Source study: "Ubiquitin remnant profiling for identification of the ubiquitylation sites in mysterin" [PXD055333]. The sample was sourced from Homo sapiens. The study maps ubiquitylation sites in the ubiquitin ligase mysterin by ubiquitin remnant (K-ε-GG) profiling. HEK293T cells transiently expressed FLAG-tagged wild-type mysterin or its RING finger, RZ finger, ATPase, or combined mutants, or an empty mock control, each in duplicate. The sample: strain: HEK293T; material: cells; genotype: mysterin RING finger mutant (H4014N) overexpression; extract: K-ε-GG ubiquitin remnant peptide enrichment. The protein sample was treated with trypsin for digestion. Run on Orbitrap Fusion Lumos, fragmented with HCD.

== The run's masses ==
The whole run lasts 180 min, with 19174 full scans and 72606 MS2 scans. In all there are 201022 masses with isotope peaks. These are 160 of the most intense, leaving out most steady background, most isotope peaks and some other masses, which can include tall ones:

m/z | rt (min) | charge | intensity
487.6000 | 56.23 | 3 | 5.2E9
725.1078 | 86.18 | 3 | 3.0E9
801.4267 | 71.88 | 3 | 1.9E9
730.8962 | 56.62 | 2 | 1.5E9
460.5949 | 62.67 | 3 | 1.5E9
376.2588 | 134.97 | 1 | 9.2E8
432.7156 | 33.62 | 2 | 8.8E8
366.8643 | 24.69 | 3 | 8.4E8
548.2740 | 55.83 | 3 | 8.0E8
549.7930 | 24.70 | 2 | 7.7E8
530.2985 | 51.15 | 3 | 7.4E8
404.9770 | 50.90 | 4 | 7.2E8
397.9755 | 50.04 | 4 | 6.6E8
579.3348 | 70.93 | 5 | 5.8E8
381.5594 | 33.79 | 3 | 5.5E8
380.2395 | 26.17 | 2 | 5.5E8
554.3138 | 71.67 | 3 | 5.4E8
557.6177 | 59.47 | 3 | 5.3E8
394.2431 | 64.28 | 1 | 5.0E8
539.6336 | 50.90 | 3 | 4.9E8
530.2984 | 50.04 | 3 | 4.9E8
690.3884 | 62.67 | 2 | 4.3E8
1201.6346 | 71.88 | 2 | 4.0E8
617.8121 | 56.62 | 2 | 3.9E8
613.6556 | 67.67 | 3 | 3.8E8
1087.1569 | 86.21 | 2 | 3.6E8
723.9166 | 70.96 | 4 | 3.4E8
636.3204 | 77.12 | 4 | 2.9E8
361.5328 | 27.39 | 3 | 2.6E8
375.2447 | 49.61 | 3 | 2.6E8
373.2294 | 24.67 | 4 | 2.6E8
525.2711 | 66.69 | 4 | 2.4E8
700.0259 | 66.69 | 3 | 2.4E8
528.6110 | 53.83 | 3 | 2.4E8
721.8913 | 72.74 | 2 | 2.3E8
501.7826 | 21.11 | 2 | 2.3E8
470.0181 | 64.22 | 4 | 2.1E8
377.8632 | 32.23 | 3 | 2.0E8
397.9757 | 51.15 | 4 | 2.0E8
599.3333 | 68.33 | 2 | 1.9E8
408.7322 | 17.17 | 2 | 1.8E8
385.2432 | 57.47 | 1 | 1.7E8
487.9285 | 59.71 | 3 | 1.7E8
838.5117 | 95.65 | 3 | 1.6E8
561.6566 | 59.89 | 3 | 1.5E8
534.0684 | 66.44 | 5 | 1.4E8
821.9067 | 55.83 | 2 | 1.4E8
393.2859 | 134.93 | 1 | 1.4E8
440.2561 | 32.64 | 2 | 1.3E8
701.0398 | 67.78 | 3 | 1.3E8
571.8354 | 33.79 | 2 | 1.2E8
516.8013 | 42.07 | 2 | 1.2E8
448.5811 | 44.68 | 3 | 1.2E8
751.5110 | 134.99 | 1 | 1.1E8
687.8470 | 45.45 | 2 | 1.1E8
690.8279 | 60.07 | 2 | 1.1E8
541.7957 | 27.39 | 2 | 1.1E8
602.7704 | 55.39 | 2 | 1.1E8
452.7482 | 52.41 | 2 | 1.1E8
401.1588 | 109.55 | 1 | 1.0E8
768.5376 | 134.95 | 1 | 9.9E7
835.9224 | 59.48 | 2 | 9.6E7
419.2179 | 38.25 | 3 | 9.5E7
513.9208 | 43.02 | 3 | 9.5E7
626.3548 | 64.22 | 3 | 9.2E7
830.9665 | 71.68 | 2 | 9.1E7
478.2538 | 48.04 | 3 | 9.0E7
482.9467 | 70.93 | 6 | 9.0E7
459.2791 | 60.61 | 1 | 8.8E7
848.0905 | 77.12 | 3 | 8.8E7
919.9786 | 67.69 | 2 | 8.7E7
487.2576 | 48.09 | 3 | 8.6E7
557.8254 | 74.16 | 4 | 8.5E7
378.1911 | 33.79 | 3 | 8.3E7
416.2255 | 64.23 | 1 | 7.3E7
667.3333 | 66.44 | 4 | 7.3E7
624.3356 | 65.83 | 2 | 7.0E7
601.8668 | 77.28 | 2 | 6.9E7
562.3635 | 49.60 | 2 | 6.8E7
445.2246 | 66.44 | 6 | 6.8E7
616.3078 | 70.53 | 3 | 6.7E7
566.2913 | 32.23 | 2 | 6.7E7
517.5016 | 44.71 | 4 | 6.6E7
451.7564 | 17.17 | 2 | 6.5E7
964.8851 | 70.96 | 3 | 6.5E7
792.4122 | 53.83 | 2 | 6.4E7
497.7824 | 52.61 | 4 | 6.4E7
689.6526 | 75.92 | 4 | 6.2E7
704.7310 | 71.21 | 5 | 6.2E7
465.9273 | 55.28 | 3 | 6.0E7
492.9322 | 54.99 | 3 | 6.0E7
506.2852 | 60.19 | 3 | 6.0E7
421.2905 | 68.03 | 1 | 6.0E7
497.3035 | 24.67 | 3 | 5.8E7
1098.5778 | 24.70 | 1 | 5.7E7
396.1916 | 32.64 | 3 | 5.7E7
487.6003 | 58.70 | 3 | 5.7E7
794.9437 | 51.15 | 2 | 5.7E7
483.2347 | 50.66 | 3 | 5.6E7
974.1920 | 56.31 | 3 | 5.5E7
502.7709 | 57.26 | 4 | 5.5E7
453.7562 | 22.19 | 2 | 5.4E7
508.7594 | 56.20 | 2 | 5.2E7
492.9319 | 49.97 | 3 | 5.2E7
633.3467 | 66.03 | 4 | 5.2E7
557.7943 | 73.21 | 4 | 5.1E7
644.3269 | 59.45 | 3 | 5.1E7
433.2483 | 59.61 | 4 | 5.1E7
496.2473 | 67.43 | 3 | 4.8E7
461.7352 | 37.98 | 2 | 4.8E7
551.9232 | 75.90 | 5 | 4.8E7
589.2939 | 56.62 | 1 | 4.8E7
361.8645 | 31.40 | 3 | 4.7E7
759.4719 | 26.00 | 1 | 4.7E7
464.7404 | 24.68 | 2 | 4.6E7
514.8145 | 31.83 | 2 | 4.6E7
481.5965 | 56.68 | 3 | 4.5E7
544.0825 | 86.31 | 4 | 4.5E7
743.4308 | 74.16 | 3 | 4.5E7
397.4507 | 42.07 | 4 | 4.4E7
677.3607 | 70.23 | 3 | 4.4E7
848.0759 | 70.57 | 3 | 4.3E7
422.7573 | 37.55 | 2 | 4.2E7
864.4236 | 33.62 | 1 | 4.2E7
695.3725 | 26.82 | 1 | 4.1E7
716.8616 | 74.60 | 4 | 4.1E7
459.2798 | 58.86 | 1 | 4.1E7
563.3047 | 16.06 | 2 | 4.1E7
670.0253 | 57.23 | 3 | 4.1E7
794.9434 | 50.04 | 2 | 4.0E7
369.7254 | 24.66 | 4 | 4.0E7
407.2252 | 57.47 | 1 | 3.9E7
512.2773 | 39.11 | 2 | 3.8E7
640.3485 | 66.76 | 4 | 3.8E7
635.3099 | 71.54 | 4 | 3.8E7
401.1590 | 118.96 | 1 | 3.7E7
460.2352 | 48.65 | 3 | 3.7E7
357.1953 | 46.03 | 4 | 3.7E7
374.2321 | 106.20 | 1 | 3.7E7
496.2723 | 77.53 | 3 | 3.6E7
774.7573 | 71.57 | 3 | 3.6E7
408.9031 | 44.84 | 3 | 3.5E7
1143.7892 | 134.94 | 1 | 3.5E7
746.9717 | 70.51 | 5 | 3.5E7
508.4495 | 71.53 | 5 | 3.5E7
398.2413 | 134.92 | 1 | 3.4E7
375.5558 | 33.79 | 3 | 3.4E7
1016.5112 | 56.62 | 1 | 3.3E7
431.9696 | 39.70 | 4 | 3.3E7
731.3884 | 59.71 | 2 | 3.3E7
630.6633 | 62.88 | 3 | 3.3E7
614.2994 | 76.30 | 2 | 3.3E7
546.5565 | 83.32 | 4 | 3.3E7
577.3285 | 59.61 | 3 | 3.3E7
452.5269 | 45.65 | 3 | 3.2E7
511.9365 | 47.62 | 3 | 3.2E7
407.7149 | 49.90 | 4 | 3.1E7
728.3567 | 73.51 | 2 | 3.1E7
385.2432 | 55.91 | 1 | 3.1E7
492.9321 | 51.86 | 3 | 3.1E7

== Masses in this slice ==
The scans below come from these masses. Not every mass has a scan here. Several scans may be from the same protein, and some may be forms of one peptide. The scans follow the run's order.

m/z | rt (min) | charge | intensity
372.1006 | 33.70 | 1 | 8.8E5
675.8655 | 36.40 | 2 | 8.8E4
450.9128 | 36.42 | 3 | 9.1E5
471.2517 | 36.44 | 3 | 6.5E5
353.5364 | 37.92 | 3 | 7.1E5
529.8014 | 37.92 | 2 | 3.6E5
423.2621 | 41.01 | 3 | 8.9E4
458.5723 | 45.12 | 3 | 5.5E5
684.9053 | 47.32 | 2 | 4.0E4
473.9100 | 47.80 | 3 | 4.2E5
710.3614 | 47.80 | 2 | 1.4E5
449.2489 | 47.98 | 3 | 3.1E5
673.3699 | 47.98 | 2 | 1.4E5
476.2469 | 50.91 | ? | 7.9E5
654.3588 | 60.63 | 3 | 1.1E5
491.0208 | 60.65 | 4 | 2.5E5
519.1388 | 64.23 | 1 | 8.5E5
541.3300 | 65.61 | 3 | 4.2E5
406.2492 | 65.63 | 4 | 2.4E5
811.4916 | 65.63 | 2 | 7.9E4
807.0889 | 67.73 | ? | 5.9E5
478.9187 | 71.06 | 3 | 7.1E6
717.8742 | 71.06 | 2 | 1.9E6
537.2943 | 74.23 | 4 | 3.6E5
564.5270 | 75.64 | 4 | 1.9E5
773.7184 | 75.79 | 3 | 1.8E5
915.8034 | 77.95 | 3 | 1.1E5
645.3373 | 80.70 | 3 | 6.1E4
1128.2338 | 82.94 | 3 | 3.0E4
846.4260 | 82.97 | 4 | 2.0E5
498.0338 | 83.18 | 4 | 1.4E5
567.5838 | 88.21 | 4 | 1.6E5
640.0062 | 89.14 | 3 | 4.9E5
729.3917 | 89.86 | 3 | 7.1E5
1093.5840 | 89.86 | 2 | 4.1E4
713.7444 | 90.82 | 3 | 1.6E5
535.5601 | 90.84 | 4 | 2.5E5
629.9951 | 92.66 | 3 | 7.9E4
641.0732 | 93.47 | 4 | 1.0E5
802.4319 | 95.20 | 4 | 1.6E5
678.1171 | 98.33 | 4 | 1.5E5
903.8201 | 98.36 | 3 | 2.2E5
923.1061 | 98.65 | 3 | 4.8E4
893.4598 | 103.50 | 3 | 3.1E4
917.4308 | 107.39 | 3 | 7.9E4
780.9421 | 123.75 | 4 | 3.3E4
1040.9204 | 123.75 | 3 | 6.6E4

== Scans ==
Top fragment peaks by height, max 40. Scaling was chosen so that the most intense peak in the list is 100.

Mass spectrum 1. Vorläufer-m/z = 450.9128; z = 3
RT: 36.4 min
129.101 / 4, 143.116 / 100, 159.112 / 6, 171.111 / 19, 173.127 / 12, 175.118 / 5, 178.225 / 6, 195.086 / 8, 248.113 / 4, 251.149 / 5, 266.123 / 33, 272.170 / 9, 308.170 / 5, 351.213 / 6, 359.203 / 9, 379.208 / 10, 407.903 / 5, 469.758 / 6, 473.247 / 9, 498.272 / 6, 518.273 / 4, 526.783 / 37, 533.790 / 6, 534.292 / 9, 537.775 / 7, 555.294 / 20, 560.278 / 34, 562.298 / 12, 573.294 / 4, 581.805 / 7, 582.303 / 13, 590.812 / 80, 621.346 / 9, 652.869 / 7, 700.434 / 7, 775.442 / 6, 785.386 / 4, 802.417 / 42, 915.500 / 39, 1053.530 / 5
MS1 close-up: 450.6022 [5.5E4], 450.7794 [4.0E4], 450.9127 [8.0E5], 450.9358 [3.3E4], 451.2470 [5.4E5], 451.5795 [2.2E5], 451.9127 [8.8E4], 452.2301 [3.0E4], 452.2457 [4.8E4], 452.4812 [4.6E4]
Leading candidate: GLAGHLK[GG]SNSPR, firm, 99%
Fragment assignments: 143.116 a2, 171.111 b2, 175.118 y1, 195.086 internal GH, 251.149 internal HL, 266.123 internal AGH, 272.170 y2, 308.170 internal GHL, 359.203 y3, 379.208 internal LAGH, 473.247 y4, 518.273 y8-NH3++, 526.783 y8++, 555.294 y9++, 560.278 y5, 581.805 y10-H2O++, 582.303 y10-NH3++, 590.812 y10++, 785.386 y6-NH3, 802.417 y6, 915.500 y7

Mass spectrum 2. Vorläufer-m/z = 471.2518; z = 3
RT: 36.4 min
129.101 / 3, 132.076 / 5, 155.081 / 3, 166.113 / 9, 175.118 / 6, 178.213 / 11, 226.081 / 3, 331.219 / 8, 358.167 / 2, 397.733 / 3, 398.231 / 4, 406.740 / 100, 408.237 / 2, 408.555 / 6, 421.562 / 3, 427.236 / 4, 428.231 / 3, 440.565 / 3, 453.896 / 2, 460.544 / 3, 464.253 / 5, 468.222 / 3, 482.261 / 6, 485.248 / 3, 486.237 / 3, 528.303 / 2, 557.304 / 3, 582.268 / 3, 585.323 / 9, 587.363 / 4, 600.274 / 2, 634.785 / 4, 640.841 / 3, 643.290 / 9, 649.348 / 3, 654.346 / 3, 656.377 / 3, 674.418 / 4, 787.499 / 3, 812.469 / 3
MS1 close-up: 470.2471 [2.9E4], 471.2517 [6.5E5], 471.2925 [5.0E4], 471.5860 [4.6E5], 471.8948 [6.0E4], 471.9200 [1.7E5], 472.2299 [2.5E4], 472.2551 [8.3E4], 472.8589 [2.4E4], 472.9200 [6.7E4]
Leading candidate: NDRDVRLAEPAR, tentative, 50% / NDRVDRLAEPAR, speculative, 30%
These differ by one swap of neighbours.
Fragment assignments (best match): 175.118 y1, 397.733 y7-H2O++, 398.231 y7-NH3++, 406.740 y7++, 582.268 b5-H2O, 600.274 b5, 640.841 y11-NH3++, 649.348 y11++, 656.377 y6, 812.469 y7

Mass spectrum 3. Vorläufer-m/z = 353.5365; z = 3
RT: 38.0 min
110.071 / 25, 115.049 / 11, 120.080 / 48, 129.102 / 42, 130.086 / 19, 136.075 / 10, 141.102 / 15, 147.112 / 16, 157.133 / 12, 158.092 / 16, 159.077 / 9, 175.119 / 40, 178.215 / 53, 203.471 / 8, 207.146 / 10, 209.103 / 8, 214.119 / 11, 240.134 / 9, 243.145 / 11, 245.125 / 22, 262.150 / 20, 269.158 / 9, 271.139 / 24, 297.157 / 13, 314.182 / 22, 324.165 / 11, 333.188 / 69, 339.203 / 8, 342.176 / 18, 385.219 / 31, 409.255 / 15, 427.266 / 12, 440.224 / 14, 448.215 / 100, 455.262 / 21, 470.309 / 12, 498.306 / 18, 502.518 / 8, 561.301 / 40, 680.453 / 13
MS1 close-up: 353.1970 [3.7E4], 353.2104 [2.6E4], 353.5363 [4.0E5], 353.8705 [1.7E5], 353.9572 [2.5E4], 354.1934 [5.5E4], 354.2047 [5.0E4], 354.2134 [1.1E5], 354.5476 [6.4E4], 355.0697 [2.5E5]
Leading candidate: AK[GG]AILDASR, firm, 99%
Fragment assignments: 158.092 y1-NH3, 159.077 internal AS, 175.119 y1, 245.125 y2-NH3, 262.150 y2, 297.157 b2-NH3, 314.182 b2, 333.188 y3, 385.219 b3, 427.266 internal K[GG]AI, 448.215 y4, 470.309 a4, 498.306 b4, 561.301 y5

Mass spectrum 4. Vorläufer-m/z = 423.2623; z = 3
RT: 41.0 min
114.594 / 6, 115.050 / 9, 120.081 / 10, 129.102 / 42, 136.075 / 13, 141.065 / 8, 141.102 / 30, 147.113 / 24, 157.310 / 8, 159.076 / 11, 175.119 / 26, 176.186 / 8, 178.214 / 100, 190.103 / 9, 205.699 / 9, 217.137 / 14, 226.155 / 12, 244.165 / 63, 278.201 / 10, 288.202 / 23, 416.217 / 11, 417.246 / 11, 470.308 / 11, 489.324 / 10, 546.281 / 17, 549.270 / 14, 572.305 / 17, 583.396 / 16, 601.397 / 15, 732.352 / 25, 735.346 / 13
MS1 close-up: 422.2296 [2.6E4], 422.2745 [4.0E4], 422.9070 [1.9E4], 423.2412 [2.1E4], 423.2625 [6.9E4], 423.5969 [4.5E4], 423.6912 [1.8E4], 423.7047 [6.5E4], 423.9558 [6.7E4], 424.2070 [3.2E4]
Leading candidate: K[GG]KVLLGVGDPK, tentative, 60% / KK[GG]VLLGVGDPK, tentative, 40%
The peaks do not settle the modification site.
Fragment assignments (best match): 129.102 y1-H2O, 147.113 y1, 226.155 y2-H2O, 244.165 y2, 416.217 y4, 470.308 b3, 572.305 y6, 583.396 b4

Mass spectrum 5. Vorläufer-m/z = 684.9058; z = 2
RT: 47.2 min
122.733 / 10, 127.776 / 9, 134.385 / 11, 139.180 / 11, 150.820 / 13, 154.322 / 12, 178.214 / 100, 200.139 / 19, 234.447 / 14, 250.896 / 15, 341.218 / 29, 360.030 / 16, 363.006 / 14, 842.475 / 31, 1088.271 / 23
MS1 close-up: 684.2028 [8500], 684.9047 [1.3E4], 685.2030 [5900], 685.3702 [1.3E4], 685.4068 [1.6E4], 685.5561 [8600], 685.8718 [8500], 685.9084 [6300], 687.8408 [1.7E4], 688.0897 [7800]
Leading candidate: NILMSK[GG]VKPPK, speculative, 30% / NILMSKVK[GG]PPK, speculative, 25%
The peaks do not settle the modification site.
Fragment assignments (best match): 200.139 a2, 341.218 b3

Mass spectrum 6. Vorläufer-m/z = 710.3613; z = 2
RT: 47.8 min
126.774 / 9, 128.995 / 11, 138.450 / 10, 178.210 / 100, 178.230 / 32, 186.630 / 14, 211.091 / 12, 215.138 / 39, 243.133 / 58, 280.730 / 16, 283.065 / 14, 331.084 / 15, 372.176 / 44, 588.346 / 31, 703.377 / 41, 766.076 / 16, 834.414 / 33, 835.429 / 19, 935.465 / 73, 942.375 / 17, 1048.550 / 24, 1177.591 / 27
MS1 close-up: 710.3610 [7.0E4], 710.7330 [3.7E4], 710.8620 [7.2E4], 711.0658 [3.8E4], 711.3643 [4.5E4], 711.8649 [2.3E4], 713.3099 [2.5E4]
Leading candidate: LEELTMDGAK[GG]AK, good, 85% / LEELTMDGAKAK[GG], speculative, 15%
The peaks do not settle the modification site.
Fragment assignments (best match): 215.138 a2, 243.133 b2, 372.176 b3, 588.346 y5, 703.377 y6, 834.414 y7, 935.465 y8, 1048.550 y9, 1177.591 y10

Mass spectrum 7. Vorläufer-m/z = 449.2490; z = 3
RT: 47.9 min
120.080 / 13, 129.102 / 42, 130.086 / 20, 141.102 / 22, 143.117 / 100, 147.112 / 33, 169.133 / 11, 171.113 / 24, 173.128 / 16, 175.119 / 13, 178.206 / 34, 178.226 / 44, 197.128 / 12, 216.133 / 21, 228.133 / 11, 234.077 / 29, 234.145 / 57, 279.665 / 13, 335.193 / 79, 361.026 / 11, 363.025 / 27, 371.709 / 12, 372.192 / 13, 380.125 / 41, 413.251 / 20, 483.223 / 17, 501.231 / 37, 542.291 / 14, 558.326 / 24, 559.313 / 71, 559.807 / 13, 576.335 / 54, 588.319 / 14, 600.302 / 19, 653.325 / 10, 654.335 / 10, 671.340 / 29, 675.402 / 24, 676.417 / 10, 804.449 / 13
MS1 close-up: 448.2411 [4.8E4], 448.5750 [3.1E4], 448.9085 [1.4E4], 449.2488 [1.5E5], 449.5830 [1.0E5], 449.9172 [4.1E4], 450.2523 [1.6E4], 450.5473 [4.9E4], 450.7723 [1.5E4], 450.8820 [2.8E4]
Leading candidate: GIK[GG]EEVQLTSK, firm, 99%
Fragment assignments: 129.102 y1-H2O, 130.086 y1-NH3, 143.117 a2, 147.112 y1, 171.113 b2, 216.133 y2-H2O, 228.133 internal VQ, 234.145 y2, 279.665 y5-H2O++, 335.193 y3, 413.251 b3, 483.223 internal K[GG]EE-H2O, 501.231 internal K[GG]EE, 542.291 b4, 558.326 y5-H2O, 559.313 y5-NH3, 576.335 y5, 588.319 y9++, 600.302 internal K[GG]EEV, 653.325 b5-H2O, 671.340 b5, 675.402 y6, 804.449 y7

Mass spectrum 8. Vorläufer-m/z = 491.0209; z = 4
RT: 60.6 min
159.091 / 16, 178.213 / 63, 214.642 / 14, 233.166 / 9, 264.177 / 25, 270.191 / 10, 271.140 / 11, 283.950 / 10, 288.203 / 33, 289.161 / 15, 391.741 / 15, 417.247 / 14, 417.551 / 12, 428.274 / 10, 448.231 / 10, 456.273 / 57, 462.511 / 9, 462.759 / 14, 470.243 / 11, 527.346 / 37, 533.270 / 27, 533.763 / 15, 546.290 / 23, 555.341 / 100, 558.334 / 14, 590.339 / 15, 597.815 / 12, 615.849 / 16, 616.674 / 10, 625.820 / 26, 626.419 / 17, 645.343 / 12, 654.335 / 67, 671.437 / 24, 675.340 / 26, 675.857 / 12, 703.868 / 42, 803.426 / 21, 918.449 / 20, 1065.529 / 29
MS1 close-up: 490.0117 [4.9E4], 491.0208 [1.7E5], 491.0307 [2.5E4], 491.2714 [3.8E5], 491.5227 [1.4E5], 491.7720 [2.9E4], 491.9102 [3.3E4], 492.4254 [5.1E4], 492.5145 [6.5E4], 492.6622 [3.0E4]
Leading candidate: RLWVVK[GG]FDKEEEIR, firm, 99%
Fragment assignments: 159.091 imm(W), 270.191 b2, 288.203 y2, 417.247 y3, 428.274 a3, 456.273 b3, 527.346 a4, 533.270 y8++, 546.290 y4, 555.341 b4, 654.335 y9++, 703.868 y10++, 803.426 y6, 918.449 y7, 1065.529 y8

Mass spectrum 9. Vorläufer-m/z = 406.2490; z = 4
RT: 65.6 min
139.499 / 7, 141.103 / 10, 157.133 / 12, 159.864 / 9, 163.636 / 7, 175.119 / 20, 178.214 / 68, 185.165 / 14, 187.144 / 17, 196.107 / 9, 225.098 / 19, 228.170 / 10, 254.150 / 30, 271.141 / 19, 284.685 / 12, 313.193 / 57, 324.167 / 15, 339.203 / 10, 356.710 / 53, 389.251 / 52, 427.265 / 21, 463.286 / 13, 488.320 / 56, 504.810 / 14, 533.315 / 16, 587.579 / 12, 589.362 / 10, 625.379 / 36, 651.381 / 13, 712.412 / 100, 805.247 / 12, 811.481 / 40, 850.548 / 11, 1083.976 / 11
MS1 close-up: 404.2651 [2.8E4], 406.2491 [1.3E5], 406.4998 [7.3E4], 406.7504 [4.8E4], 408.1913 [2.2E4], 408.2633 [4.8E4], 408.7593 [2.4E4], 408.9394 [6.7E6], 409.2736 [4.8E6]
Leading candidate: LK[GG]ALGTLVSHVTLR, firm, 99%
Fragment assignments: 175.119 y1, 225.098 internal SH, 313.193 y5++, 324.167 internal VSH, 339.203 b2-NH3, 356.710 y6++, 389.251 y3, 427.265 b3, 488.320 y4, 589.362 y11-H2O++, 625.379 y5, 712.412 y6, 811.481 y7

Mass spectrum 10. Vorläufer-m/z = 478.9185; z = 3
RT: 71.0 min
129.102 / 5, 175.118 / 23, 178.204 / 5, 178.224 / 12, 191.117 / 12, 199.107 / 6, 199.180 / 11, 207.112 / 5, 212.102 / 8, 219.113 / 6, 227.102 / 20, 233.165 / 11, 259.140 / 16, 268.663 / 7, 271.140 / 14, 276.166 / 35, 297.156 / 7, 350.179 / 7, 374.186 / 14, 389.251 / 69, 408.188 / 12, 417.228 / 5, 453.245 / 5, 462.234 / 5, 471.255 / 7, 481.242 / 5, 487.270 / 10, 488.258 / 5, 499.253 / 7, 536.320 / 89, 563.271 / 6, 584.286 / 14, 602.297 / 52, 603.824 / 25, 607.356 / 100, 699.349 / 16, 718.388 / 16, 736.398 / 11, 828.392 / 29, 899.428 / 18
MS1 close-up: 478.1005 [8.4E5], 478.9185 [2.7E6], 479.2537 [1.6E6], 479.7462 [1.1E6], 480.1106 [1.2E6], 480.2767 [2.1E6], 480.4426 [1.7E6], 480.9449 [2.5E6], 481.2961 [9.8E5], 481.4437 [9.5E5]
Leading candidate: MK[GG]IDPEAFITR, firm, 98%
Fragment assignments: 175.118 y1, 191.117 internal AF-CO, 199.107 internal PE-CO, 219.113 internal AF, 227.102 internal PE, 259.140 y2-NH3, 268.663 y4++, 276.166 y2, 350.179 b5++, 374.186 b2, 389.251 y3, 417.228 y7++, 471.255 internal K[GG]ID, 487.270 b3, 536.320 y4, 584.286 b4-H2O, 602.297 b4, 607.356 y5, 699.349 b5, 718.388 y6-H2O, 736.398 y6, 828.392 b6, 899.428 b7

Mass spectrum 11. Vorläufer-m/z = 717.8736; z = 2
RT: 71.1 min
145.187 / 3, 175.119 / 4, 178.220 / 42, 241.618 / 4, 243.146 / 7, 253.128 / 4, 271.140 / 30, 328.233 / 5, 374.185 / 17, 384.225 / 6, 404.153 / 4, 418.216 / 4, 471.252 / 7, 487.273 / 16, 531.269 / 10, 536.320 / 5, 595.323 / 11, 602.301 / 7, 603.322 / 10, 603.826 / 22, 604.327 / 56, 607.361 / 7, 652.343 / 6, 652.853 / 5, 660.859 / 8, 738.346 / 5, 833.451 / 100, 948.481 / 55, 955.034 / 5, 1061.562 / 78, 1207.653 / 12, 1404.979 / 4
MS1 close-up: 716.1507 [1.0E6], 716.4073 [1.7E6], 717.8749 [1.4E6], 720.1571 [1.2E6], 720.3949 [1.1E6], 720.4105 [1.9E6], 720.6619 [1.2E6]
Same neutral mass as scan 10, in a different charge state and at about the same time. Shared peaks include scan 10's b2, b3, b4, y1, y4 and y5.
Leading candidate: MK[GG]IDPEAFITR, firm, 99%
Fragment assignments: 175.119 y1, 374.185 b2, 487.273 b3, 536.320 y4, 602.301 b4, 607.361 y5, 833.451 y7, 948.481 y8, 1061.562 y9

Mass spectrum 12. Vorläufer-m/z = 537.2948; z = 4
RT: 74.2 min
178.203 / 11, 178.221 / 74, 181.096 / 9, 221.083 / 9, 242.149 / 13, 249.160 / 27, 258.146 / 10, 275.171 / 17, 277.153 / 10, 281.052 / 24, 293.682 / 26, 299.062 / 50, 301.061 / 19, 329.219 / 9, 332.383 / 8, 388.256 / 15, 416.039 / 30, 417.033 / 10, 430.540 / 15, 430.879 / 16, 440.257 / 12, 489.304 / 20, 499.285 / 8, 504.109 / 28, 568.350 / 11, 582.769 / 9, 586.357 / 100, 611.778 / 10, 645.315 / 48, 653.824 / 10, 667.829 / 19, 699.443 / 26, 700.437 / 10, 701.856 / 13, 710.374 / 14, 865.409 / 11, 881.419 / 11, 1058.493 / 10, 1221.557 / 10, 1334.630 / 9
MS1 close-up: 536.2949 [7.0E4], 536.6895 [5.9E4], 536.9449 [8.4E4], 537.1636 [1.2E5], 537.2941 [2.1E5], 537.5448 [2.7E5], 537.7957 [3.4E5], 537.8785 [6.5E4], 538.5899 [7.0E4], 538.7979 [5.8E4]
Leading candidate: YLSHSEFK[GG]DLILPTIQK, firm, 99%
Fragment assignments: 249.160 a2, 258.146 y2-NH3, 275.171 y2, 277.153 b2, 293.682 y5++, 388.256 y3, 489.304 y4, 568.350 y5-H2O, 586.357 y5, 667.829 b10++, 699.443 y6, 1221.557 b9, 1334.630 b10

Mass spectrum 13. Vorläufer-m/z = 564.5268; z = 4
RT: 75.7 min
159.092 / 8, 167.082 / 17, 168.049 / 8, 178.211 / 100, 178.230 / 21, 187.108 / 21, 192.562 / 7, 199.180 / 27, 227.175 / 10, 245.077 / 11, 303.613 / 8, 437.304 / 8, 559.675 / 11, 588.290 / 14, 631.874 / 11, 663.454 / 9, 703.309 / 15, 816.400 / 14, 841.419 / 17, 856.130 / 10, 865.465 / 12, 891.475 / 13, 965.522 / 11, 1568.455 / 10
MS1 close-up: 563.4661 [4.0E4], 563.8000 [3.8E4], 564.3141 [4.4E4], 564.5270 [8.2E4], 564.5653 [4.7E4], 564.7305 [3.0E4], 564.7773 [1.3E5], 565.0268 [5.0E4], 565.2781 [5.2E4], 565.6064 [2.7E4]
Leading candidate: EMDVVSQHK[GG]SALLDFYMK, tentative, 60%
Fragment assignments: 588.290 y4, 703.309 y5, 816.400 y6, 841.419 y13++

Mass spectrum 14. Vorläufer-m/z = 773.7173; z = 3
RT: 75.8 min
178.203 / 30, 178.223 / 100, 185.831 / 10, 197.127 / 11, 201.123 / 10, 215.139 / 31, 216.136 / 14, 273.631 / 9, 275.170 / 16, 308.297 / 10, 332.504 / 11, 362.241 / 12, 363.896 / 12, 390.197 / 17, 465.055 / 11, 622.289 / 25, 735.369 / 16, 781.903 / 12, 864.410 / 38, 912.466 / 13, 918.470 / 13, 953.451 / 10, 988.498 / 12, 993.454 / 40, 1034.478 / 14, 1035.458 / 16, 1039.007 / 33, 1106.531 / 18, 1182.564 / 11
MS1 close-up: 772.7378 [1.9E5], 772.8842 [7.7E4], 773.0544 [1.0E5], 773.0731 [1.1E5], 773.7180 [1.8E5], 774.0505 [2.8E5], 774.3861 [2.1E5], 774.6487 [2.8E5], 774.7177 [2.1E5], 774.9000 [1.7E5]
Leading candidate: ELNEDKLEK[GG]LEELTMDGAK, good, 85% / ELNEDK[GG]LEKLEELTMDGAK, speculative, 5%
The peaks do not settle the modification site.
Fragment assignments (best match): 201.123 y2-NH3, 215.139 a2, 275.170 y3, 390.197 y4, 622.289 y6, 735.369 y7, 864.410 y8, 953.451 b8-H2O, 993.454 y9, 1039.007 y17++, 1106.531 y10

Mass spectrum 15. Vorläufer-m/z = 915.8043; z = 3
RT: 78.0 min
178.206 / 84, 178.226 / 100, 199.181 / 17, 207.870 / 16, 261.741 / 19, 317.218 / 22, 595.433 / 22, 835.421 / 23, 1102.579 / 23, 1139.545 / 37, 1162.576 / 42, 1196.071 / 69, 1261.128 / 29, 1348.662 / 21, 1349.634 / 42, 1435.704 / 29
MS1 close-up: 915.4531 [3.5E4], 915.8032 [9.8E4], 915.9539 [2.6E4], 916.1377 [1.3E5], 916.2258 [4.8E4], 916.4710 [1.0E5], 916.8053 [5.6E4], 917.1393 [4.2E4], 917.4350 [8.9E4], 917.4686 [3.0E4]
Leading candidate: LLKPEC[Carbamidomethyl]VLDK[GG]SWC[Carbamidomethyl]QEELSVAVK, tentative, 45% / LLK[GG]PEC[Carbamidomethyl]VLDKSWC[Carbamidomethyl]QEELSVAVK, speculative, 10%
The peaks do not settle the modification site.
Fragment assignments (best match): 199.181 a2, 317.218 y3, 1162.576 y10, 1196.071 y19++, 1348.662 y11, 1435.704 y12

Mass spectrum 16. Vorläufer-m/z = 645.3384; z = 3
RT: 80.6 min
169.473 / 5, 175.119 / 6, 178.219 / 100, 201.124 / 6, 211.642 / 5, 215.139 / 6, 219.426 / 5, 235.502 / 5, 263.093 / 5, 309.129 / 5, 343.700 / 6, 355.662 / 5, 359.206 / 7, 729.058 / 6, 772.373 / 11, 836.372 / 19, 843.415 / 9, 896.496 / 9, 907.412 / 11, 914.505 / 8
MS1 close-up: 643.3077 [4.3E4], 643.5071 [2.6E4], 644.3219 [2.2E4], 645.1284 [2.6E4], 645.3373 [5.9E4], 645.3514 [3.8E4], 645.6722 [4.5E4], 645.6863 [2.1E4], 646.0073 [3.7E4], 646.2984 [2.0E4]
Leading candidate: IK[GG]NPFLSLAAC[Carbamidomethyl]VM[Oxidation]PSR, good, 90%
Fragment assignments: 175.119 y1, 359.206 y3, 772.373 y7-CH4SO, 836.372 y7, 843.415 y8-CH4SO, 896.496 b7-H2O, 907.412 y8, 914.505 b7

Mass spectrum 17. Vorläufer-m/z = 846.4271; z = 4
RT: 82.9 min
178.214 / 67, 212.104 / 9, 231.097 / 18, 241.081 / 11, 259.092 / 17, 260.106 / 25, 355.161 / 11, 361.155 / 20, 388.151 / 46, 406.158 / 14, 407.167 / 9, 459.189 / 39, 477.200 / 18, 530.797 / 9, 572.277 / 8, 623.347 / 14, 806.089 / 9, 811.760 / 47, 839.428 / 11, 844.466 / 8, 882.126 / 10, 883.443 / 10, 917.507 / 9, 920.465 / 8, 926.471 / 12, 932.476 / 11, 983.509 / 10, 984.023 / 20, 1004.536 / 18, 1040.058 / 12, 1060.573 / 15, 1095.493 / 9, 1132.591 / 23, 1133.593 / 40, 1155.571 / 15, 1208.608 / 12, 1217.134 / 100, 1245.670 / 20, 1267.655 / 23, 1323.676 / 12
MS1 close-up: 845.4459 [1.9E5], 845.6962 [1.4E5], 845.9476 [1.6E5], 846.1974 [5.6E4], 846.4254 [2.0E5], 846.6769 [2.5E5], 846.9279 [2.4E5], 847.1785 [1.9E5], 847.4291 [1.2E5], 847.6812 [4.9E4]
Leading candidate: EEFAIMQTPAGELYDK[GG]SIIQSAQQDSIKK, good, 90%
Fragment assignments: 231.097 a2, 241.081 b2-H2O, 259.092 b2, 260.106 internal MQ, 355.161 internal PAGE, 361.155 internal MQT, 388.151 b3-H2O, 406.158 b3, 459.189 b4-H2O, 477.200 b4, 572.277 b5-H2O, 623.347 y11++, 811.760 y21+++, 844.466 y14++, 917.507 y8, 983.509 y16++, 1004.536 y9, 1040.058 y17++, 1132.591 y10, 1208.608 y21-NH3++, 1217.134 y21++, 1245.670 y11, 1267.655 y22++

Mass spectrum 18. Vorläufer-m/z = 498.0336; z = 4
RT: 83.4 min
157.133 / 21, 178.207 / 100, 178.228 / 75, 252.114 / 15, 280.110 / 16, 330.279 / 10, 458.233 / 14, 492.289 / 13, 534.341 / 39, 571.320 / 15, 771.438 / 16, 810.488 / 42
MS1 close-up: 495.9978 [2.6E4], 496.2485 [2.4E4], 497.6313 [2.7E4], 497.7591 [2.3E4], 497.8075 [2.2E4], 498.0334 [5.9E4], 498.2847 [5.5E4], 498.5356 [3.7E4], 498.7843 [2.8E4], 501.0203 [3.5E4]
Leading candidate: LAHGLLEELK[GG]TVLSSHK, good, 90%
Fragment assignments: 157.133 a2, 458.233 y4, 492.289 b5, 571.320 y5, 771.438 y7

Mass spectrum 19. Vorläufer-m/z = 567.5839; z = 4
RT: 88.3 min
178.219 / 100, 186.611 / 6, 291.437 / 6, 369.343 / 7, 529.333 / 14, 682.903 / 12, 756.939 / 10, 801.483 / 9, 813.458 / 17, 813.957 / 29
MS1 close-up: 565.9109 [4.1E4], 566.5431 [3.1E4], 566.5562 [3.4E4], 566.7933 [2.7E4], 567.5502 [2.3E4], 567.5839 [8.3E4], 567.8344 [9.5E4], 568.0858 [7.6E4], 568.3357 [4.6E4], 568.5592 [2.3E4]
Leading candidate: KLLSSLGGFK[GG]LAHGLLEELK, tentative, 55%
Fragment assignments: 186.611 y3-NH3++, 529.333 b5, 682.903 y11++, 801.483 y7, 813.458 y14++, 813.957 y14++ isotope

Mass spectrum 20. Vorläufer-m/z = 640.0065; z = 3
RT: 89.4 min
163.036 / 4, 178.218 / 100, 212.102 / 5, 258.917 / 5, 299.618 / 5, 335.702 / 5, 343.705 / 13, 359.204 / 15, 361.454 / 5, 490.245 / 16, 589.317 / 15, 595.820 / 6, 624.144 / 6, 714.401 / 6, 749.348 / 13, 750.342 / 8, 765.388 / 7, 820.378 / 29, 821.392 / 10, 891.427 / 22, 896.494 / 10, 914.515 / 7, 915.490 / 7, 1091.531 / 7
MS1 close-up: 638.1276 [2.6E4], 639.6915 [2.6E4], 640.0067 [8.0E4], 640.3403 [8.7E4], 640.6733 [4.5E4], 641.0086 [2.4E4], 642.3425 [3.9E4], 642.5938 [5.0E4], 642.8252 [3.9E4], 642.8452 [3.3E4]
Relative to scan 16, the neutral mass is about 16.00 Da lighter. Recurring here: that scan's b7 and y3. Shifted by that mass: that scan's y7 to 820.378, y8 to 891.427.
Leading candidate: IK[GG]NPFLSLAAC[Carbamidomethyl]VMPSR, firm, 99%
Fragment assignments: 212.102 internal NP, 359.204 y3, 490.245 y4, 589.317 y5, 714.401 b5, 749.348 y6, 820.378 y7, 891.427 y8, 896.494 b7-H2O, 914.515 b7, 1091.531 y10

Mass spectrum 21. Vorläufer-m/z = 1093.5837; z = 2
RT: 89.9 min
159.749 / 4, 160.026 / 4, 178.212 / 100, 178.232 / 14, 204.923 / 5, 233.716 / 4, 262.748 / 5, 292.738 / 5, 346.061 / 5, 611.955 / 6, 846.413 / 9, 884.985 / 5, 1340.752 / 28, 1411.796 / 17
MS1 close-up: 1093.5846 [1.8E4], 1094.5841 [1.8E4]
Leading candidate: SK[GG]MSQVAPSLSALIGEAVGAR, tentative, 60%
Fragment assignments: 846.413 b7, 1340.752 y14, 1411.796 y15

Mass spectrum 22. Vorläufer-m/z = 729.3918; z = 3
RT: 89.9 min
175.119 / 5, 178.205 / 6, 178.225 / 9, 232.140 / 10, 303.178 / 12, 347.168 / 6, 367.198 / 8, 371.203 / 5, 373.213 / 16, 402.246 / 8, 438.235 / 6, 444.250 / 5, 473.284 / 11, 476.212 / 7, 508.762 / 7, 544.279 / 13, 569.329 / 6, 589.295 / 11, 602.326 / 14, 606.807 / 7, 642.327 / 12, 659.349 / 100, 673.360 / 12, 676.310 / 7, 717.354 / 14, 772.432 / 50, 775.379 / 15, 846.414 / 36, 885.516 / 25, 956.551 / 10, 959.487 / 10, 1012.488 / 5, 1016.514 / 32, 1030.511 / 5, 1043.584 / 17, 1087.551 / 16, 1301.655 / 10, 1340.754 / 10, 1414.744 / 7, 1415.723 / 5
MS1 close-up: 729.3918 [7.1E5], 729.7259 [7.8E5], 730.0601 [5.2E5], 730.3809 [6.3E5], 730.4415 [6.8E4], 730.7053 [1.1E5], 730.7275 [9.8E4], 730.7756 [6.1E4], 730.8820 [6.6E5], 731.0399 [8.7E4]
Leading candidate: SK[GG]MSQVAPSLSALIGEAVGAR, firm, 99%
Fragment assignments: 175.119 y1, 303.178 y3, 402.246 y4, 473.284 y5, 569.329 internal PSLSAL, 602.326 y6, 606.807 b11-H2O++, 642.327 y7-NH3, 659.349 y7, 676.310 b5, 772.432 y8, 775.379 b6, 846.414 b7, 885.516 y9, 956.551 y10, 1012.488 b9-H2O, 1043.584 y11, 1301.655 b12, 1340.754 y14, 1414.744 b13

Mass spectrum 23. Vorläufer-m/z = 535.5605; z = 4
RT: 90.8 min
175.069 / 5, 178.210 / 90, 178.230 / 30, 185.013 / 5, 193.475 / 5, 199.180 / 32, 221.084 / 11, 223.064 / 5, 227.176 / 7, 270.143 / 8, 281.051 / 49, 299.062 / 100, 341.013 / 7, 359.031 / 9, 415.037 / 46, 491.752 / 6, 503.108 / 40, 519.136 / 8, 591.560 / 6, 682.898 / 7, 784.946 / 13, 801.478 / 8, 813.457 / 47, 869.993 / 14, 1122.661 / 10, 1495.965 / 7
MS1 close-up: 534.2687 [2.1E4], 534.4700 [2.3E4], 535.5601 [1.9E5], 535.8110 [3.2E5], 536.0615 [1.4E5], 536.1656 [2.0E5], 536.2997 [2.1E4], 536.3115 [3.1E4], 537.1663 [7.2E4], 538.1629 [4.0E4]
Leading candidate: LLSSLGGFK[GG]LAHGLLEELK, good, 90%
Fragment assignments: 199.180 a2, 227.176 b2, 682.898 y11++, 784.946 y13++, 801.478 y7, 813.457 y14++, 869.993 y15++, 1122.661 y10

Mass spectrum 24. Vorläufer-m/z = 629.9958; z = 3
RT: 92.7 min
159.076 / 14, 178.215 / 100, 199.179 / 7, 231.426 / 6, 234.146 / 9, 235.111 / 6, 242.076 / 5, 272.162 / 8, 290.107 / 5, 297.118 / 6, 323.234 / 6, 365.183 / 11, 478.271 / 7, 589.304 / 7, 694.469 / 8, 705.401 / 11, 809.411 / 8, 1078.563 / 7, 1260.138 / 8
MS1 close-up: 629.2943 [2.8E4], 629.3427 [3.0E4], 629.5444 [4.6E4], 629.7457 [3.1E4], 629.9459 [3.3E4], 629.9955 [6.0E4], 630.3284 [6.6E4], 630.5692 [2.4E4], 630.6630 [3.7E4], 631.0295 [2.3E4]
Leading candidate: SALLDFYMK[GG]NILMSK, firm, 99%
Fragment assignments: 159.076 b2, 234.146 y2, 272.162 b3, 365.183 y3, 478.271 y4, 705.401 y6, 1078.563 y8

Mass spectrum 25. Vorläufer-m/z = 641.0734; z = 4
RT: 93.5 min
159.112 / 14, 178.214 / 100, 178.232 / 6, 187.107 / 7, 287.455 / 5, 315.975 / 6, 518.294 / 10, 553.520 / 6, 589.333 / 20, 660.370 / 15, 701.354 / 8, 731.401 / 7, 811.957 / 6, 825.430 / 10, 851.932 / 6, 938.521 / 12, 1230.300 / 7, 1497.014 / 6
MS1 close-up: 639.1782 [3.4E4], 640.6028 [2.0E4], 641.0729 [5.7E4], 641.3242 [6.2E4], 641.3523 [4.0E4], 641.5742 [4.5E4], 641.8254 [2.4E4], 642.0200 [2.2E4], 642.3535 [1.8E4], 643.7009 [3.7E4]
Leading candidate: KNLDVMK[GG]EAMVQAEEAAAEITR, tentative, 40% / K[GG]NLDVMKEAMVQAEEAAAEITR, speculative, 20%
The peaks do not settle the modification site.
Fragment assignments (best match): 518.294 y4, 589.333 y5, 660.370 y6, 701.354 b6, 731.401 y7

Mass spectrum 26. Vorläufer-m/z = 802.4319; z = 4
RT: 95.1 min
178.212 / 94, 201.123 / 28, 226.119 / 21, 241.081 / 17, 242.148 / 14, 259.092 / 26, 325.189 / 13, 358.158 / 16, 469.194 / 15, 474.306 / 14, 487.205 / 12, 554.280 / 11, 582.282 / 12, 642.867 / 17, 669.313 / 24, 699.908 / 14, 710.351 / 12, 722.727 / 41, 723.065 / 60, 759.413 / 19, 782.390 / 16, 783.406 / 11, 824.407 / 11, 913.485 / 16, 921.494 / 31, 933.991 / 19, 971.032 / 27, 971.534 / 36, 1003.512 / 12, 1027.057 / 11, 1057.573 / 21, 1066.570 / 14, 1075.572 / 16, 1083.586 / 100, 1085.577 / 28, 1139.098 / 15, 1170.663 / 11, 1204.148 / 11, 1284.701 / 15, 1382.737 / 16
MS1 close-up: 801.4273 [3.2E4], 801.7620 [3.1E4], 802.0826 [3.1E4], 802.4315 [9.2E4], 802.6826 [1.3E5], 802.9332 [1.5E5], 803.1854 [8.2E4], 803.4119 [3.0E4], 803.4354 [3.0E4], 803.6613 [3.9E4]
Leading candidate: EVEEISLLQPQVEESVLNLGK[GG]FHSIVR, good, 85%
Fragment assignments: 201.123 a2, 226.119 internal QP, 241.081 internal EE-H2O, 242.148 internal LQ, 259.092 internal EE, 325.189 internal PQV, 358.158 b3, 469.194 b4-H2O, 474.306 y4, 487.205 b4, 582.282 b5-H2O, 642.867 y10++, 669.313 b6-H2O, 722.727 y18+++, 723.065 y18+++ isotope, 782.390 b7-H2O, 913.485 b8, 921.494 y15++, 971.032 y16++, 971.534 y16++ isotope, 1057.573 y8, 1083.586 y18++, 1139.098 y19-NH3++, 1170.663 y9, 1204.148 y20++, 1284.701 y10

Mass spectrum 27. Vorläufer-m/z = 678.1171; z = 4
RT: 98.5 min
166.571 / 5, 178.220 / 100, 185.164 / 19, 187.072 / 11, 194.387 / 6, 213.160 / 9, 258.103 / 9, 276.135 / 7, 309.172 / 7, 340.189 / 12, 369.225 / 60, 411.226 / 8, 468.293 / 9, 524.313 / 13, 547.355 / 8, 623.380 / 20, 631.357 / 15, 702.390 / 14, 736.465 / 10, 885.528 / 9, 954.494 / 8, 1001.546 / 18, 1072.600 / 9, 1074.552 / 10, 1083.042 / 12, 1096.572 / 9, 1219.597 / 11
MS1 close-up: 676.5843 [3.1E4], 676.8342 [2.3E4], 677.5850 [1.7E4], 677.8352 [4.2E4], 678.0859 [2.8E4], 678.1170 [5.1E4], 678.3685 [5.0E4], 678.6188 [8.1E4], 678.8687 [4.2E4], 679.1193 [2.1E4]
Leading candidate: VLPLEALVTDAGEVTEAGK[GG]AYVPPR, good, 90%
Fragment assignments: 185.164 a2, 187.072 internal DA, 213.160 b2, 340.189 internal PLE, 369.225 y3, 411.226 internal PLEA, 468.293 y4, 524.313 internal PLEAL, 623.380 b6, 631.357 y5, 702.390 y6, 736.465 b7, 1001.546 y8, 1072.600 y9

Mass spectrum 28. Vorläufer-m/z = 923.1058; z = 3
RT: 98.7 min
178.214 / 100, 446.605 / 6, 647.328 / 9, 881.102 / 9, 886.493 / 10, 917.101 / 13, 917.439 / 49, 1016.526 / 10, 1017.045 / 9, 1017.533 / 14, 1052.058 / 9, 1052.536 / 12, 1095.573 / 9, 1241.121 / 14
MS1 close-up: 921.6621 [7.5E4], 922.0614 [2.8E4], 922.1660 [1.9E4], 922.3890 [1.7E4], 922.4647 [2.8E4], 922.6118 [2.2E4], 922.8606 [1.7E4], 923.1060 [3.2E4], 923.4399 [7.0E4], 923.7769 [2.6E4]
Leading candidate: QC[Carbamidomethyl]SDSSAMESLTK[GG]HLFAILGGSEGK, tentative, 45% / QC[Carbamidomethyl]SDSSAMESLTKHLFAILGGSEGK[GG], speculative, 10%
The peaks do not settle the modification site.
Fragment assignments (best match): 647.328 y7, 886.493 y16++, 917.101 p-H2O+++, 917.439 p-NH3+++, 1016.526 y18++, 1052.058 y19++, 1095.573 y20++

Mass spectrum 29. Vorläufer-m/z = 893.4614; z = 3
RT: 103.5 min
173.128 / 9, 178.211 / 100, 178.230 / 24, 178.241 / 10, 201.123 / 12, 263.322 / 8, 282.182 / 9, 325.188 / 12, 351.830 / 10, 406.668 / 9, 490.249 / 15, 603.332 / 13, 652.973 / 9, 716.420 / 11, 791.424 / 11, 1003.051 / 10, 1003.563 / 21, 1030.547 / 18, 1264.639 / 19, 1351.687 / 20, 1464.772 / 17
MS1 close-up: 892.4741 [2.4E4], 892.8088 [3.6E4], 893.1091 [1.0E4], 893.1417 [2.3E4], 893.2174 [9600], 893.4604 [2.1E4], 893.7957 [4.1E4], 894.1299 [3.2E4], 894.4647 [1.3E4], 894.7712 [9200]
Leading candidate: LSVADSQAEAK[GG]LSSFWQLIVDEK, good, 90%
Fragment assignments: 173.128 a2, 201.123 b2, 282.182 b3-H2O, 490.249 y4, 603.332 y5, 716.420 y6, 1030.547 y8, 1264.639 y10, 1351.687 y11, 1464.772 y12

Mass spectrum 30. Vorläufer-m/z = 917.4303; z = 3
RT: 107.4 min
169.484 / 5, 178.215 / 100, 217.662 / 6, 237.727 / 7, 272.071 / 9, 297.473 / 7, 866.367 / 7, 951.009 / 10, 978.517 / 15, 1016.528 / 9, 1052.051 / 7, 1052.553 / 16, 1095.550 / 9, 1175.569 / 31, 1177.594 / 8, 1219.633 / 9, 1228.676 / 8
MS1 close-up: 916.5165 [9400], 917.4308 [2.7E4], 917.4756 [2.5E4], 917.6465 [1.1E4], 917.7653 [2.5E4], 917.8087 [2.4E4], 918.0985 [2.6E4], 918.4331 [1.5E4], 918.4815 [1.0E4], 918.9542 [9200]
Leading candidate: [Gln->pyro-Glu]-QC[Carbamidomethyl]SDSSAMESLTK[GG]HLFAILGGSEGK, good, 90%
Fragment assignments: 272.071 b2, 951.009 y17++, 978.517 y10, 1016.528 y18++, 1052.051 y19++, 1052.553 y19++ isotope, 1095.550 y20++, 1228.676 y12

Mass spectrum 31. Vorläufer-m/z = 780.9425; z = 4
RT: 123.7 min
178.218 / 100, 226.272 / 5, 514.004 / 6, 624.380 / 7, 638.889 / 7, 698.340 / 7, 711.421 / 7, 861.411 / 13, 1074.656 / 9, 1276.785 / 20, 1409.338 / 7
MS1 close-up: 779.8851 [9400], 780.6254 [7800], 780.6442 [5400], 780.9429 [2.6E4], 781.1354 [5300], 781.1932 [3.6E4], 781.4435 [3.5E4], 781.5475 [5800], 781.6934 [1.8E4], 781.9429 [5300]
Leading candidate: NPSGLTQYIPVLVDSFLPLLK[GG]SPLAAPR, tentative, 60%
Fragment assignments: 624.380 y6, 638.889 y11++, 698.340 b7, 711.421 y7, 861.411 b8, 1276.785 y11

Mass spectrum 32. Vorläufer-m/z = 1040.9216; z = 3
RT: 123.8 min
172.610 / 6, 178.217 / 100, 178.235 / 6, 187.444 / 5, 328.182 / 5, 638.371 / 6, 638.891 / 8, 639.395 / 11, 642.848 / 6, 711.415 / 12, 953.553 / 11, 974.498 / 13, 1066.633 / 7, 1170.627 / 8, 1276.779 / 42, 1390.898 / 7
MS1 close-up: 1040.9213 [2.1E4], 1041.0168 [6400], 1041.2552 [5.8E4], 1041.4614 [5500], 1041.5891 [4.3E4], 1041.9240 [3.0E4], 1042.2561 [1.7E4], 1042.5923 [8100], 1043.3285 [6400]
Leading candidate: NPSGLTQYIPVLVDSFLPLLK[GG]SPLAAPR, tentative, 60%
Fragment assignments: 638.891 y11++, 639.395 y11++ isotope, 711.415 y7, 953.553 y8, 974.498 b9, 1066.633 y9, 1170.627 b11, 1276.779 y11

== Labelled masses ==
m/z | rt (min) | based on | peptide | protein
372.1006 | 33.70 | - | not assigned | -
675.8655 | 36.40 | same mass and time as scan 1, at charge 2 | GLAGHLK[GG]SNSPR | GCN1
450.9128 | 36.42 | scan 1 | GLAGHLK[GG]SNSPR | GCN1
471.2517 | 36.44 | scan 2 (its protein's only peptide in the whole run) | NDRDVRLAEPAR (only a guess) | HMCN1, if the peptide is right (rests on one peptide)
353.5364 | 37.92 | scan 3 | AK[GG]AILDASR | NOP56
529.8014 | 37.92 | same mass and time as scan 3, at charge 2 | AK[GG]AILDASR | NOP56
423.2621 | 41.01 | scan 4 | K[GG]KVLLGVGDPK (site uncertain) | NOP56
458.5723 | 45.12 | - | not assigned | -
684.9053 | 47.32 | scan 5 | NILMSK[GG]VKPPK (only a guess) | GCN1, if the peptide is right
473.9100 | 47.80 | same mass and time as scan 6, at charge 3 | LEELTMDGAK[GG]AK (site uncertain) | NOP56
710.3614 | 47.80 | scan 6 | LEELTMDGAK[GG]AK (site uncertain) | NOP56
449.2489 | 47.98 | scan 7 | GIK[GG]EEVQLTSK | GCN1
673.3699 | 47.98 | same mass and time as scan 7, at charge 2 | GIK[GG]EEVQLTSK | GCN1
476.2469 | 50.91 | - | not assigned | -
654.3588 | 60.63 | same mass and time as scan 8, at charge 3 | RLWVVK[GG]FDKEEEIR | GCN1
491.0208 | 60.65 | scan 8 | RLWVVK[GG]FDKEEEIR | GCN1
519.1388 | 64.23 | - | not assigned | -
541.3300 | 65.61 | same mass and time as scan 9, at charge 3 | LK[GG]ALGTLVSHVTLR | GCN1
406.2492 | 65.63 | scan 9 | LK[GG]ALGTLVSHVTLR | GCN1
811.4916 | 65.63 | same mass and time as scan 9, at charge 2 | LK[GG]ALGTLVSHVTLR | GCN1
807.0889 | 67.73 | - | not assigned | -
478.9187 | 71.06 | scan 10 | MK[GG]IDPEAFITR | GCN1
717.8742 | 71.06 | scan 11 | MK[GG]IDPEAFITR | GCN1
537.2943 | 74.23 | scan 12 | YLSHSEFK[GG]DLILPTIQK | GCN1
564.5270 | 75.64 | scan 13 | EMDVVSQHK[GG]SALLDFYMK (uncertain) | GCN1, if the peptide is right
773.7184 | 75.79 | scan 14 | ELNEDKLEK[GG]LEELTMDGAK (site uncertain) | NOP56
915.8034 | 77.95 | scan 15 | LLKPEC[Carbamidomethyl]VLDK[GG]SWC[Carbamidomethyl]QEELSVAVK (only a guess) | GCN1, if the peptide is right
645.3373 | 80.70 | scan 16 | IK[GG]NPFLSLAAC[Carbamidomethyl]VM[Oxidation]PSR | GCN1
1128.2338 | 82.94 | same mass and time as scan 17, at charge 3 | EEFAIMQTPAGELYDK[GG]SIIQSAQQDSIKK | GCN1
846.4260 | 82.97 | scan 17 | EEFAIMQTPAGELYDK[GG]SIIQSAQQDSIKK | GCN1
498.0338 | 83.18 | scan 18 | LAHGLLEELK[GG]TVLSSHK | GCN1
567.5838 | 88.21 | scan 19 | KLLSSLGGFK[GG]LAHGLLEELK (uncertain) | GCN1, if the peptide is right
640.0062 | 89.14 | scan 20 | IK[GG]NPFLSLAAC[Carbamidomethyl]VMPSR | GCN1
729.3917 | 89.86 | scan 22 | SK[GG]MSQVAPSLSALIGEAVGAR | NOP56
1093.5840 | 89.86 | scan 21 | SK[GG]MSQVAPSLSALIGEAVGAR (uncertain) | NOP56, if the peptide is right
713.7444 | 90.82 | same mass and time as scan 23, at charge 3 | LLSSLGGFK[GG]LAHGLLEELK | GCN1
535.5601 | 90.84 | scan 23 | LLSSLGGFK[GG]LAHGLLEELK | GCN1
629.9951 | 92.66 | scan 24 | SALLDFYMK[GG]NILMSK | GCN1
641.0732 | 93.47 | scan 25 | KNLDVMK[GG]EAMVQAEEAAAEITR (only a guess) | NOP56, if the peptide is right
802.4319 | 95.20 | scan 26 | EVEEISLLQPQVEESVLNLGK[GG]FHSIVR | NOP56
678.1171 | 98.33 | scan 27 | VLPLEALVTDAGEVTEAGK[GG]AYVPPR | GCN1
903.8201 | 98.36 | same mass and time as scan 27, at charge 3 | VLPLEALVTDAGEVTEAGK[GG]AYVPPR | GCN1
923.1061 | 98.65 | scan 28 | QC[Carbamidomethyl]SDSSAMESLTK[GG]HLFAILGGSEGK (only a guess) | GCN1, if the peptide is right
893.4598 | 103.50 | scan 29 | LSVADSQAEAK[GG]LSSFWQLIVDEK | GCN1
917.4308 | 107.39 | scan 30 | [Gln->pyro-Glu]-QC[Carbamidomethyl]SDSSAMESLTK[GG]HLFAILGGSEGK | GCN1
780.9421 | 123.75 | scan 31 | NPSGLTQYIPVLVDSFLPLLK[GG]SPLAAPR (uncertain) | GCN1, if the peptide is right
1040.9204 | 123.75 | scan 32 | NPSGLTQYIPVLVDSFLPLLK[GG]SPLAAPR (uncertain) | GCN1, if the peptide is right

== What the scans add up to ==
- Scans 1, 7, 8, 9, 10, 11, 12, 16, 17, 18, 20, 23, 24, 27, 29 and 30: 14 peptides of Stalled ribosome sensor GCN1 (GCN1, Q92616). These scans cover residues 221-235, 252-268, 302-313, 328-352, 499-521, 591-641, 694-704, 761-789, 819-829, 897-926 and 1129-1142 of its 2671 residues. Scans 5, 13, 15, 19, 28, 31 and 32 may belong here too.
- Scans 3, 4, 6, 14, 22 and 26: 6 peptides of Nucleolar protein 56 (NOP56, O00567). These scans cover residues 21-47, 89-99, 222-249 and 287-307 of its 594 residues. Scans 21 and 25 may belong here too.